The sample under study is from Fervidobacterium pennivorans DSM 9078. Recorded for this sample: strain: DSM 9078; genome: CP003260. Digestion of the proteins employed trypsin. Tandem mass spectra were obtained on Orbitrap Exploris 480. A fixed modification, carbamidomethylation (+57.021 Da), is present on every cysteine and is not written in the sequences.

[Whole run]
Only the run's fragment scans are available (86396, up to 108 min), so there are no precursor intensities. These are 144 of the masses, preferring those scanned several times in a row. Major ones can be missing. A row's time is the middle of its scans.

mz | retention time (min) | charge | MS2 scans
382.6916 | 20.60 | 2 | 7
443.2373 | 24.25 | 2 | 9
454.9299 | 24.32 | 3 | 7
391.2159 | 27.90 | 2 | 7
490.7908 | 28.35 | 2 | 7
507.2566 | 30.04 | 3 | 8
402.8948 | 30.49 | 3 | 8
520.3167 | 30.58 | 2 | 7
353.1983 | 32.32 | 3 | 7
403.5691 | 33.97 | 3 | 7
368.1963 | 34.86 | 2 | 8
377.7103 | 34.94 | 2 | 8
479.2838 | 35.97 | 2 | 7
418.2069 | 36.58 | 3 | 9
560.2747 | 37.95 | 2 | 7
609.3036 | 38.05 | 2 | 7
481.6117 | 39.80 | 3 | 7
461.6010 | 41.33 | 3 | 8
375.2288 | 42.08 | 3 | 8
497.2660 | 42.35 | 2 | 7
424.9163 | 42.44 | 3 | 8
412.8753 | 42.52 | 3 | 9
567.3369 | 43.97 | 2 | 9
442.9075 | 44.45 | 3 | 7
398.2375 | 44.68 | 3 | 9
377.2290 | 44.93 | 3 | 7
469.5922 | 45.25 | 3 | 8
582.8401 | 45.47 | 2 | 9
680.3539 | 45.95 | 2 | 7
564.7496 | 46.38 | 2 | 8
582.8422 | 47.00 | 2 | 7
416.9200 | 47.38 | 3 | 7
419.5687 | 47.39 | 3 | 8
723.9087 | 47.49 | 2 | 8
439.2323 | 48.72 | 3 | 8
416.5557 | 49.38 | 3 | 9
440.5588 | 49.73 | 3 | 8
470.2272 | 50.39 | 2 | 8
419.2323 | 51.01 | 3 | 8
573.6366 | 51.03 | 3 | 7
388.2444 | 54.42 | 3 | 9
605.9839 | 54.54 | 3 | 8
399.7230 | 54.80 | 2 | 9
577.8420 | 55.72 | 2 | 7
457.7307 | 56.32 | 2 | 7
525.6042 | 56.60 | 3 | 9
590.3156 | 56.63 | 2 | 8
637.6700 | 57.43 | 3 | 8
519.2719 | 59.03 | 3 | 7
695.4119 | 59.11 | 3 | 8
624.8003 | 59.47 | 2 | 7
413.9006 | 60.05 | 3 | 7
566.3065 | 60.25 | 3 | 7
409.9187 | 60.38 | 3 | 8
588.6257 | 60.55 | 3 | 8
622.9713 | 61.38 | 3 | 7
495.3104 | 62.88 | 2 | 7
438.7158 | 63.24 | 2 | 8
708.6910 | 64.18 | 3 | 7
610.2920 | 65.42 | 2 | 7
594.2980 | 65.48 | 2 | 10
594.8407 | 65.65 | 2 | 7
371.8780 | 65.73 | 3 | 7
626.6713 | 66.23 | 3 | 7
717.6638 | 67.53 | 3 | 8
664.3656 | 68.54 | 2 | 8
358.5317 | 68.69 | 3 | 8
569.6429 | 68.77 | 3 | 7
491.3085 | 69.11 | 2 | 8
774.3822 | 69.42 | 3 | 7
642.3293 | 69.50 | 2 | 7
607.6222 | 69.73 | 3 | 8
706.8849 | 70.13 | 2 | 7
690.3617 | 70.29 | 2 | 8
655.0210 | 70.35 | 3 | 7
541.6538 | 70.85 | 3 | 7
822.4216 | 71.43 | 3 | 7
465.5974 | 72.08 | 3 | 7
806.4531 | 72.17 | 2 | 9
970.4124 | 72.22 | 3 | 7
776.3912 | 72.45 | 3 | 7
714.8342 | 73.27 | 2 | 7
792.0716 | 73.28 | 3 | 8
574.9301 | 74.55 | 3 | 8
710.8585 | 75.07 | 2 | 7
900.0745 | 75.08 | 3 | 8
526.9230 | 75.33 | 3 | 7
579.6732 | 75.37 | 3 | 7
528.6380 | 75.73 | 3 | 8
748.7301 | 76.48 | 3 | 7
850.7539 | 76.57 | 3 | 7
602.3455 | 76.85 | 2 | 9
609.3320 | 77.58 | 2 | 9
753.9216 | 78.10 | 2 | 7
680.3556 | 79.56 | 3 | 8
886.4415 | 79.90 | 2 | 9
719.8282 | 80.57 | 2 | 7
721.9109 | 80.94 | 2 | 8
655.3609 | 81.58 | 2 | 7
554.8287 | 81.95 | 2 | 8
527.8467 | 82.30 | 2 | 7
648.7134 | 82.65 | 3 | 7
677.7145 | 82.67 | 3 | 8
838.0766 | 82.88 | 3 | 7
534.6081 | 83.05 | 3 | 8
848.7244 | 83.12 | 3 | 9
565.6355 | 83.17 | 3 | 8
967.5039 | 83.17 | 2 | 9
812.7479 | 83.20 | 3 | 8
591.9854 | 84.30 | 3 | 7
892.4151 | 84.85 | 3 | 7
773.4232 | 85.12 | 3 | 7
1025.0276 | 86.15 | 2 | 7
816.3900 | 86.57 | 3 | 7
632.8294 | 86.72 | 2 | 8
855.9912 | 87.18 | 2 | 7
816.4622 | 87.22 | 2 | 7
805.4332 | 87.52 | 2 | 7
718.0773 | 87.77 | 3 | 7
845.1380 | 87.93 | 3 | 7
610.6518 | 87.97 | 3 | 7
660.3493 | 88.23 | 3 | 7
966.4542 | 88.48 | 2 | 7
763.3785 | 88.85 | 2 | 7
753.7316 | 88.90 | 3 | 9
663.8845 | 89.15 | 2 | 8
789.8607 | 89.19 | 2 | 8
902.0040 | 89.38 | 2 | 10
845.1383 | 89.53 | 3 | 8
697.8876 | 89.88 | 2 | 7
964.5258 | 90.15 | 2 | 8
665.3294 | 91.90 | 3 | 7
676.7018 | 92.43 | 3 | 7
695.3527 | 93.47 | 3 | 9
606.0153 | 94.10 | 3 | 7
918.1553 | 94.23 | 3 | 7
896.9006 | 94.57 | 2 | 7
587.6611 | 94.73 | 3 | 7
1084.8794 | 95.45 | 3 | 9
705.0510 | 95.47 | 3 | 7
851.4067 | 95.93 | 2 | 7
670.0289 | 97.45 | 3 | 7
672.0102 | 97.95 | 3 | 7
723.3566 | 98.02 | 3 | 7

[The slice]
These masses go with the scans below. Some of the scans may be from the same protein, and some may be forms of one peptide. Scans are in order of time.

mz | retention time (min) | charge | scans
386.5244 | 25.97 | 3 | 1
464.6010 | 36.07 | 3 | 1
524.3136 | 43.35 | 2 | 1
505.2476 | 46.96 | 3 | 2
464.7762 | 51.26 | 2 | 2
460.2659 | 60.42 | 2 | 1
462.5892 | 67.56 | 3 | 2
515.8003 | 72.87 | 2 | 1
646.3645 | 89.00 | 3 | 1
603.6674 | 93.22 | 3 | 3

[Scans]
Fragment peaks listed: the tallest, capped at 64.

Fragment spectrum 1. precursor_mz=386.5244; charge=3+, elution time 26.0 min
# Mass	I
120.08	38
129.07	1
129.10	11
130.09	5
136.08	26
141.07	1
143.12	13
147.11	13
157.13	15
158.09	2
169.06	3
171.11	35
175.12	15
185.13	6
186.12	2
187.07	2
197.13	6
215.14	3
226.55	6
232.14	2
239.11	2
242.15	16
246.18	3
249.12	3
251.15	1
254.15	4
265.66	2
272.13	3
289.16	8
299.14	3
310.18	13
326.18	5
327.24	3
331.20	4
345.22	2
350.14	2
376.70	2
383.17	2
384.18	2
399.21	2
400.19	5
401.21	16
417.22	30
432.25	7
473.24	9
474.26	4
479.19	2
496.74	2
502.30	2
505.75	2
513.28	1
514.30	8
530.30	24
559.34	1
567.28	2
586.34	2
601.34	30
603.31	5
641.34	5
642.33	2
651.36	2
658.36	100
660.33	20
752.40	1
Candidates: {"FEETHLPER": "leaning, 75%", "FEETHIPER": "doubtful, 15%"}
The sequence fits with Ile and with Leu.
Peak assignments (first sequence): 175.12 is y1, 401.21 is y3, 514.30 is y4, 651.36 is y5, 326.18 is y5 2+, 752.40 is y6, 376.70 is y6 2+, 505.75 is y8 2+, 158.09 is y1-NH3, 384.18 is y3-NH3, 496.74 is y8-H2O 2+, 249.12 is a2, 120.08 is imm(F)

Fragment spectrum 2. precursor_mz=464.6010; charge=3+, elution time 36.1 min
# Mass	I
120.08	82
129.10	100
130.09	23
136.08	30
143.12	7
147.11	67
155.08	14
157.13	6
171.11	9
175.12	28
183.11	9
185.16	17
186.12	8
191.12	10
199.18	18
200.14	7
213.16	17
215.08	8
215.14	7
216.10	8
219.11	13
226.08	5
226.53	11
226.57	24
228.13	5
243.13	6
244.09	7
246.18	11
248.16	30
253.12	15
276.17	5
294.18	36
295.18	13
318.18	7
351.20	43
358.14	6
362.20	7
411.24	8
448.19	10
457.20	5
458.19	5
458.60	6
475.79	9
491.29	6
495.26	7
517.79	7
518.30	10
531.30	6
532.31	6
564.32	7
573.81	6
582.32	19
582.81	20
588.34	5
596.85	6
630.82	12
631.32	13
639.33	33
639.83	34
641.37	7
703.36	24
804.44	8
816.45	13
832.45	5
Candidates: {"QALEAFLKKDTK": "fairly confident, 90%"}
Peak assignments: 147.11 is y1, 248.16 is y2, 491.29 is y4, 475.79 is y8 2+, 596.85 is y10 2+, 129.10 is y1-H2O, 130.09 is y1-NH3, 531.30 is y9-H2O 2+, 588.34 is y10-NH3 2+, 295.18 is b3-H2O, 495.26 is b5-H2O, 564.32 is b10-NH3 2+, 458.60 is p-H2O 3+, 120.08 is imm(F)

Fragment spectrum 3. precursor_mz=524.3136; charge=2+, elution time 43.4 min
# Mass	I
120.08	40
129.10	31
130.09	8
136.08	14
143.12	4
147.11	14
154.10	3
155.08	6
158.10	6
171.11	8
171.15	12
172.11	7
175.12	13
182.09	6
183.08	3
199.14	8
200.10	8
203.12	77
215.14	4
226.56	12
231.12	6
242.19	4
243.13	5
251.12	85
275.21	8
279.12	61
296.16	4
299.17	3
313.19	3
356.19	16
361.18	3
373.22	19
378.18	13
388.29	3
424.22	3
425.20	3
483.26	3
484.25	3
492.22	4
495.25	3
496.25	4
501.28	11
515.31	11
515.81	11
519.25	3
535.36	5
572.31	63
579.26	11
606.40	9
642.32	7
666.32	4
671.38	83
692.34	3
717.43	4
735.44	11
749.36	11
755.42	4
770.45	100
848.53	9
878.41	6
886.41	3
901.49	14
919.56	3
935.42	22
Candidates: {"QALEAFLKK": "confident, 99%"}
Peak assignments: 147.11 is y1, 275.21 is y2, 388.29 is y3, 535.36 is y4, 606.40 is y5, 735.44 is y6, 848.53 is y7, 919.56 is y8, 200.10 is b2, 313.19 is b3, 129.10 is y1-H2O, 130.09 is y1-NH3, 717.43 is y6-H2O, 182.09 is b2-H2O, 183.08 is b2-NH3, 296.16 is b3-NH3, 424.22 is b4-H2O, 425.20 is b4-NH3, 495.25 is b5-H2O, 642.32 is b6-H2O, 172.11 is a2, 515.31 is p-H2O 2+, 120.08 is imm(F), 515.81 is p-H2O 2+ iso1
Another precursor seems to contribute: FMVVAQPTR, charge 2, m/z 524.78; its peaks: 175.12 is y1, 279.12 is b2, 373.22 is y3, 378.18 is b3, 501.28 is y4, 572.31 is y5, 671.38 is y6, 770.45 is y7, 901.49 is y8

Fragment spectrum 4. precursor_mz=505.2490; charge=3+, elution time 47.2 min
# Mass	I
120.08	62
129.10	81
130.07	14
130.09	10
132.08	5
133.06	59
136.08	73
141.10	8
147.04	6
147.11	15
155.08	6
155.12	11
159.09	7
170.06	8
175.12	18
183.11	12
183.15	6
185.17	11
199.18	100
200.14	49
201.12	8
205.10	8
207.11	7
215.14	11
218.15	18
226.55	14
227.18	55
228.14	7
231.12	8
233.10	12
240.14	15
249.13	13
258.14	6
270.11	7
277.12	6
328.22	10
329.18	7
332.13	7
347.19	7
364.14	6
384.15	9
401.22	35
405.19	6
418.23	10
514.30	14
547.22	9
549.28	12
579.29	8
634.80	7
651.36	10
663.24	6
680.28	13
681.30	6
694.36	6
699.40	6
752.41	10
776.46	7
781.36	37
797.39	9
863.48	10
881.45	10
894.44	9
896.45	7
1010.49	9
Candidates: {"NIEFEETHLPER": "confident, 99%"}
Peak assignments: 175.12 is y1, 401.22 is y3, 514.30 is y4, 651.36 is y5, 752.41 is y6, 881.45 is y7, 1010.49 is y8, 579.29 is y9 2+, 228.14 is b2, 634.80 is y10-H2O 2+, 200.14 is a2, 329.18 is a3, 120.08 is imm(F)

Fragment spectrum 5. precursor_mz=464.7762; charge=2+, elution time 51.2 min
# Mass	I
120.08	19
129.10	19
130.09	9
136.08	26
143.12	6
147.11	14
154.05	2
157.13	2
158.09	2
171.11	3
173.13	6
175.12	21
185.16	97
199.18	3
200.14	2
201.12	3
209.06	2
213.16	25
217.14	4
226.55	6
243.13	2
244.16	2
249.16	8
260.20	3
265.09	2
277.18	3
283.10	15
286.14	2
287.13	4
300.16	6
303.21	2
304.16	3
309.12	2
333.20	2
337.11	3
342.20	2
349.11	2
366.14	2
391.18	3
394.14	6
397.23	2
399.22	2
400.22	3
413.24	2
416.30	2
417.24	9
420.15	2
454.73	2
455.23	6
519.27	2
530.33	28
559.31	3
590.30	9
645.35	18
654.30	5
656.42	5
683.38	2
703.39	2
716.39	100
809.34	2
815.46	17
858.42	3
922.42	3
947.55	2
Candidates: {"LVADIIER": "confident, 99%"}
Peak assignments: 175.12 is y1, 304.16 is y2, 417.24 is y3, 530.33 is y4, 645.35 is y5, 716.39 is y6, 815.46 is y7, 213.16 is b2, 399.22 is b4, 158.09 is y1-NH3, 287.13 is y2-NH3, 400.22 is y3-NH3, 185.16 is a2, 143.12 is int(VA-CO), 171.11 is int(VA), 243.13 is int(IE), 286.14 is int(VAD), 300.16 is int(ADI), 342.20 is int(DII), 413.24 is int(ADII)

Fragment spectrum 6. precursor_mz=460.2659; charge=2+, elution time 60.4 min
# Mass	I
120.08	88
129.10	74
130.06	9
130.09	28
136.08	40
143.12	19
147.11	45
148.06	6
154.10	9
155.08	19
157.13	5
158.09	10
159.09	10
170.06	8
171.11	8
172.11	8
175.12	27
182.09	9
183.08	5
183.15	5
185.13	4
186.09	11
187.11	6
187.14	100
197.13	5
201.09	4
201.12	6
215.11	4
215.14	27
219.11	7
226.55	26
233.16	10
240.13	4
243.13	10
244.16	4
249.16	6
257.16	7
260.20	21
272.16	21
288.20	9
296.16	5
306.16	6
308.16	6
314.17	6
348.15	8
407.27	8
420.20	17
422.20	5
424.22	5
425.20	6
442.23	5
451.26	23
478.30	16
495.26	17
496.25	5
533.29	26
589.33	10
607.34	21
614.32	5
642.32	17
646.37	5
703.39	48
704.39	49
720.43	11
Compared with scan 3, this peptide measures about 128.10 Da lighter. Recurring here: that scan's y1. Shifted by that mass: that scan's y3 to 260.20 (y2 here), y4 to 407.27 (y3 here), y5 to 478.30 (y4 here), y6 to 607.34 (y5 here), y7 to 720.43 (y6 here).
Candidates: {"QALEAFLK": "confident, 99%"}
Peak assignments: 147.11 is y1, 260.20 is y2, 407.27 is y3, 478.30 is y4, 607.34 is y5, 720.43 is y6, 442.23 is b4, 129.10 is y1-H2O, 130.09 is y1-NH3, 589.33 is y5-H2O, 182.09 is b2-H2O, 183.08 is b2-NH3, 296.16 is b3-NH3, 424.22 is b4-H2O, 425.20 is b4-NH3, 495.26 is b5-H2O, 642.32 is b6-H2O, 172.11 is a2, 451.26 is p-H2O 2+, 314.17 is int(ALE), 348.15 is int(EAF), 120.08 is imm(F)
Another precursor seems to contribute: TLGIIGMGR, charge 2, m/z 459.27; its peaks: 175.12 is y1, 215.14 is b2, 272.16 is b3, 420.20 is y4, 533.29 is y5, 646.37 is y6, 703.39 is y7

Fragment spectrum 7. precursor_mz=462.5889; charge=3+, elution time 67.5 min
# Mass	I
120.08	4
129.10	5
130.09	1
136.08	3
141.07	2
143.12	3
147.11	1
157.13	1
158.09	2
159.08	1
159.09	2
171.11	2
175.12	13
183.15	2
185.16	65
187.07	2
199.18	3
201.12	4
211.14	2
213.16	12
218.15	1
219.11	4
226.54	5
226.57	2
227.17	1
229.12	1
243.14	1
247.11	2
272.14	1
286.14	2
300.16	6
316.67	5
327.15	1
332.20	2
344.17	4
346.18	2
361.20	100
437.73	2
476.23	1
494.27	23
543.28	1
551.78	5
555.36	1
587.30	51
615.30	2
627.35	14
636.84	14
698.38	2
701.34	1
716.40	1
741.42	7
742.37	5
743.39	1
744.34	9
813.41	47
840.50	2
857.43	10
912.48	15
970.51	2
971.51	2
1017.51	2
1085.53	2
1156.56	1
Candidates: {"LVADIIERDWR": "confident, 99%"}
Peak assignments: 175.12 is y1, 361.20 is y2, 476.23 is y3, 316.67 is y4 2+, 437.73 is y6 2+, 494.27 is y7 2+, 551.78 is y8 2+, 587.30 is y9 2+, 636.84 is y10 2+, 213.16 is b2, 158.09 is y1-NH3, 344.17 is y2-NH3, 615.30 is y4-NH3, 744.34 is y5-NH3, 857.43 is y6-NH3, 970.51 is y7-NH3, 1085.53 is y8-NH3, 185.16 is a2, 143.12 is int(VA-CO), 159.08 is int(AD-CO), 171.11 is int(VA), 187.07 is int(AD), 199.18 is int(II-CO), 201.12 is int(DI-CO), 227.17 is int(II), 229.12 is int(DI), 243.14 is int(IE), 272.14 is int(RD), 286.14 is int(VAD), 300.16 is int(ADI), 159.09 is imm(W), 971.51 is y7-NH3 iso1

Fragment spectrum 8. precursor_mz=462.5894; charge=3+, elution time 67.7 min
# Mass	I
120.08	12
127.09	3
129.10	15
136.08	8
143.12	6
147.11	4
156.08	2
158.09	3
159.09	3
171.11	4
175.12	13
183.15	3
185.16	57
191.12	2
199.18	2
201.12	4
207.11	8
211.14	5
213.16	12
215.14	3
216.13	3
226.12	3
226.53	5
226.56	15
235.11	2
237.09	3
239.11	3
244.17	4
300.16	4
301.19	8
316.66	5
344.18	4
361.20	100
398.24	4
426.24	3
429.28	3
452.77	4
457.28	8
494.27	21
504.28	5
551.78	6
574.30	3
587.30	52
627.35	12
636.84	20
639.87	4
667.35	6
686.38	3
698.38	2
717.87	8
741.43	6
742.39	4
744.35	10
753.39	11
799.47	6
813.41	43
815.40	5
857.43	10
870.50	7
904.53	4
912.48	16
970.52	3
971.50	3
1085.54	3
The same precursor as scan 7 and at about the same time. The peaks in common include that scan's b2, y1, y2, y4 2+, y7 2+, y8 2+, y9 2+ and y10 2+.
Candidates: {"LVADIIERDWR": "confident, 99%"}
Peak assignments: 175.12 is y1, 361.20 is y2, 316.66 is y4 2+, 494.27 is y7 2+, 551.78 is y8 2+, 587.30 is y9 2+, 636.84 is y10 2+, 213.16 is b2, 158.09 is y1-NH3, 344.18 is y2-NH3, 744.35 is y5-NH3, 857.43 is y6-NH3, 970.52 is y7-NH3, 1085.54 is y8-NH3, 504.28 is b9-H2O 2+, 185.16 is a2, 143.12 is int(VA-CO), 171.11 is int(VA), 300.16 is int(ADI), 159.09 is imm(W)

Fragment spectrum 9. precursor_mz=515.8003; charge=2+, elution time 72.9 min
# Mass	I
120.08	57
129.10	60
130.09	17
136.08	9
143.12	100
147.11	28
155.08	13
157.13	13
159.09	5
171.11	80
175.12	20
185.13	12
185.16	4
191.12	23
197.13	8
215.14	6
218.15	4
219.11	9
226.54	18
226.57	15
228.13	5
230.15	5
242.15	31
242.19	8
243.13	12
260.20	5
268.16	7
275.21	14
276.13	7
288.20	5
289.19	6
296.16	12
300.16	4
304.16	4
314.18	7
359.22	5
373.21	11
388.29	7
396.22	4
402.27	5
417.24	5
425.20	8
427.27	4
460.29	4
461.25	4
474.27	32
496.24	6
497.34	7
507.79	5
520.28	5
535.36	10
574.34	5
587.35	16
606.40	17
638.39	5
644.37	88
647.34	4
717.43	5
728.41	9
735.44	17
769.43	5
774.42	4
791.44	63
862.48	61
Compared with scan 3, this peptide measures about 17.03 Da lighter. Shared peaks include that scan's y1, y2, y3, y4, y5 and y6. Moved by the same mass: that scan's b3 to 296.16.
Candidates: {"[Gln->pyro-Glu]-QALEAFLKK": "confident, 99%"}
Peak assignments: 147.11 is y1, 275.21 is y2, 388.29 is y3, 535.36 is y4, 606.40 is y5, 735.44 is y6, 296.16 is b3, 496.24 is b5, 129.10 is y1-H2O, 130.09 is y1-NH3, 717.43 is y6-H2O, 359.22 is y6-H2O 2+, 155.08 is a2, 268.16 is a3, 460.29 is int(AFLK), 120.08 is imm(F)
Another precursor seems to contribute: GLAFGLGIER, charge 2, m/z 516.80; its peaks: 171.11 is b2, 175.12 is y1, 242.15 is b3, 304.16 is y2, 417.24 is y3, 474.27 is y4, 587.35 is y5, 644.37 is y6, 791.44 is y7, 862.48 is y8

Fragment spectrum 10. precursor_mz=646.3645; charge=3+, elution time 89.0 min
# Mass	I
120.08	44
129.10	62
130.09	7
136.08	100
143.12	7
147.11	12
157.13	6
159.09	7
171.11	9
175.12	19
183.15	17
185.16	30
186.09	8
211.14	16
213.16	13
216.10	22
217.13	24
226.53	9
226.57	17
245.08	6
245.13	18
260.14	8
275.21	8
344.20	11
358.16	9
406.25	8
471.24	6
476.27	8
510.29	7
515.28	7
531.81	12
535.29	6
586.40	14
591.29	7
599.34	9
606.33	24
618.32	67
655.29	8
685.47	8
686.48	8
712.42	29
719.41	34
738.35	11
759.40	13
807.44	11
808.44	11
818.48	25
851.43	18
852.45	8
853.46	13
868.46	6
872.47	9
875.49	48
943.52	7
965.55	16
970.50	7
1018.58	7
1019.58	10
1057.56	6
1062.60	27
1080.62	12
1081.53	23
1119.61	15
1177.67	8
Candidates: {"KLIDELYPFVIAEMKK": "confident, 99%"}
Peak assignments: 147.11 is y1, 275.21 is y2, 406.25 is y3, 535.29 is y4, 606.33 is y5, 719.41 is y6, 818.48 is y7, 965.55 is y8, 1062.60 is y9, 531.81 is y9 2+, 599.34 is b5, 712.42 is b6, 875.49 is b7, 1119.61 is b9, 129.10 is y1-H2O, 130.09 is y1-NH3, 344.20 is int(PFV), 358.16 is int(IDE), 471.24 is int(LIDE), 120.08 is imm(F), 136.08 is imm(Y)

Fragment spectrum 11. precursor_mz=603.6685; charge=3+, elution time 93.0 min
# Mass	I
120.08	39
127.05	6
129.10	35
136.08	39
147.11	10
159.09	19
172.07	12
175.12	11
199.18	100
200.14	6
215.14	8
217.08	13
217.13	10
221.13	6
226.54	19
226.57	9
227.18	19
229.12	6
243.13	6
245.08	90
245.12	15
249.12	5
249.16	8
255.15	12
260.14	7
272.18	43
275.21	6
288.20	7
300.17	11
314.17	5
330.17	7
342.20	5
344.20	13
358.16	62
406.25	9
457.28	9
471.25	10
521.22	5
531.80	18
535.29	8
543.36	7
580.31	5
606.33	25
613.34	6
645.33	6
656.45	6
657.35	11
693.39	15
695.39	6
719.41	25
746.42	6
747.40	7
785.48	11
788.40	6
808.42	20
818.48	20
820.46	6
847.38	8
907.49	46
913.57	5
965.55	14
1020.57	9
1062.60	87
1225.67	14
Compared with scan 10, the neutral mass is about 128.09 Da lighter. Shared peaks include scan 10's y3, y4, y5, y6, y7, y8, y9 and y9 2+. Moved by the same mass: scan 10's b5 to 471.25 (b4 here), b7 to 747.40 (b6 here).
Candidates: {"LIDELYPFVIAEMKK": "confident, 99%"}
Peak assignments: 147.11 is y1, 275.21 is y2, 406.25 is y3, 535.29 is y4, 606.33 is y5, 719.41 is y6, 818.48 is y7, 965.55 is y8, 1062.60 is y9, 531.80 is y9 2+, 1225.67 is y10, 613.34 is y10 2+, 227.18 is b2, 342.20 is b3, 471.25 is b4, 747.40 is b6, 129.10 is y1-H2O, 199.18 is a2, 215.14 is int(EL-CO), 217.08 is int(DE-CO), 229.12 is int(ID), 243.13 is int(EL), 245.08 is int(DE), 260.14 is int(MK), 314.17 is int(IAE), 344.20 is int(PFV), 358.16 is int(IDE), 457.28 is int(PFVI), 521.22 is int(DELY), 120.08 is imm(F), 136.08 is imm(Y)

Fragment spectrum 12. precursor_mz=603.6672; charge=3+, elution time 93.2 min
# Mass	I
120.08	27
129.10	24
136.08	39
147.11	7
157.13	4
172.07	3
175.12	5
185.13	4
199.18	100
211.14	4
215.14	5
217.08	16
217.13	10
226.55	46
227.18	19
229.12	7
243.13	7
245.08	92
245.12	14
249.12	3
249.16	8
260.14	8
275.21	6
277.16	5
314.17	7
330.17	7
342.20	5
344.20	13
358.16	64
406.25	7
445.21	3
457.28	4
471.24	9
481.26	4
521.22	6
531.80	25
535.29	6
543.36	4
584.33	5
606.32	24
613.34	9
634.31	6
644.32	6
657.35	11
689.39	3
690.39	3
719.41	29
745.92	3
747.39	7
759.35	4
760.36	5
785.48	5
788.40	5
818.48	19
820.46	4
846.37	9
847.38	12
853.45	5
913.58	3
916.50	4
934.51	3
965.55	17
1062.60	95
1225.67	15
Same precursor as scan 11 and at about the same time. The peaks in common include that scan's y5, y6, y7, y8, y9, y9 2+, y10 and y10 2+.
Candidates: {"LIDELYPFVIAEMKK": "confident, 99%"}
Peak assignments: 147.11 is y1, 275.21 is y2, 406.25 is y3, 535.29 is y4, 606.32 is y5, 719.41 is y6, 818.48 is y7, 965.55 is y8, 1062.60 is y9, 531.80 is y9 2+, 1225.67 is y10, 613.34 is y10 2+, 227.18 is b2, 342.20 is b3, 471.24 is b4, 584.33 is b5, 747.39 is b6, 129.10 is y1-H2O, 199.18 is a2, 157.13 is int(IA-CO), 185.13 is int(IA), 215.14 is int(EL-CO), 217.08 is int(DE-CO), 229.12 is int(ID), 243.13 is int(EL), 245.08 is int(DE), 249.16 is int(LY-CO), 260.14 is int(MK), 277.16 is int(LY), 314.17 is int(IAE), 344.20 is int(PFV), 358.16 is int(IDE), 445.21 is int(IAEM), 457.28 is int(PFVI), 521.22 is int(DELY), 120.08 is imm(F), 136.08 is imm(Y)

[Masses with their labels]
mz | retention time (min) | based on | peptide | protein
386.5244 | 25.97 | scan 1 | FEETHLPER (I or L uncertain) | Family 4 glycosyl hydrolase, alpha-galactosidase/6-phospho-beta-glucosidase (H9UE27)
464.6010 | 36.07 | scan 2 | QALEAFLKKDTK | Family 4 glycosyl hydrolase, alpha-galactosidase/6-phospho-beta-glucosidase (H9UE27)
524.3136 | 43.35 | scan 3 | QALEAFLKK | Family 4 glycosyl hydrolase, alpha-galactosidase/6-phospho-beta-glucosidase (H9UE27)
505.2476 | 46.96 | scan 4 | NIEFEETHLPER | Family 4 glycosyl hydrolase, alpha-galactosidase/6-phospho-beta-glucosidase (H9UE27)
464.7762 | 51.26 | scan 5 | LVADIIER | Family 4 glycosyl hydrolase, alpha-galactosidase/6-phospho-beta-glucosidase (H9UE27)
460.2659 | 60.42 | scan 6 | QALEAFLK | Family 4 glycosyl hydrolase, alpha-galactosidase/6-phospho-beta-glucosidase (H9UE27)
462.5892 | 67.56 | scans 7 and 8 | LVADIIERDWR | Family 4 glycosyl hydrolase, alpha-galactosidase/6-phospho-beta-glucosidase (H9UE27)
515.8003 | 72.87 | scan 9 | [Gln->pyro-Glu]-QALEAFLKK | Family 4 glycosyl hydrolase, alpha-galactosidase/6-phospho-beta-glucosidase (H9UE27)
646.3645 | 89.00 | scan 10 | KLIDELYPFVIAEMKK | Family 4 glycosyl hydrolase, alpha-galactosidase/6-phospho-beta-glucosidase (H9UE27)
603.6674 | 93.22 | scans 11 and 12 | LIDELYPFVIAEMKK | Family 4 glycosyl hydrolase, alpha-galactosidase/6-phospho-beta-glucosidase (H9UE27)

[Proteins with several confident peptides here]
- Scans 1, 2, 3, 4, 5, 6, 7, 8, 9, 10, 11 and 12: 9 peptides of Family 4 glycosyl hydrolase, alpha-galactosidase/6-phospho-beta-glucosidase (Ferpe_1714, H9UE27). These scans cover residues 396-407, 422-444 and 453-468 of its 472 residues.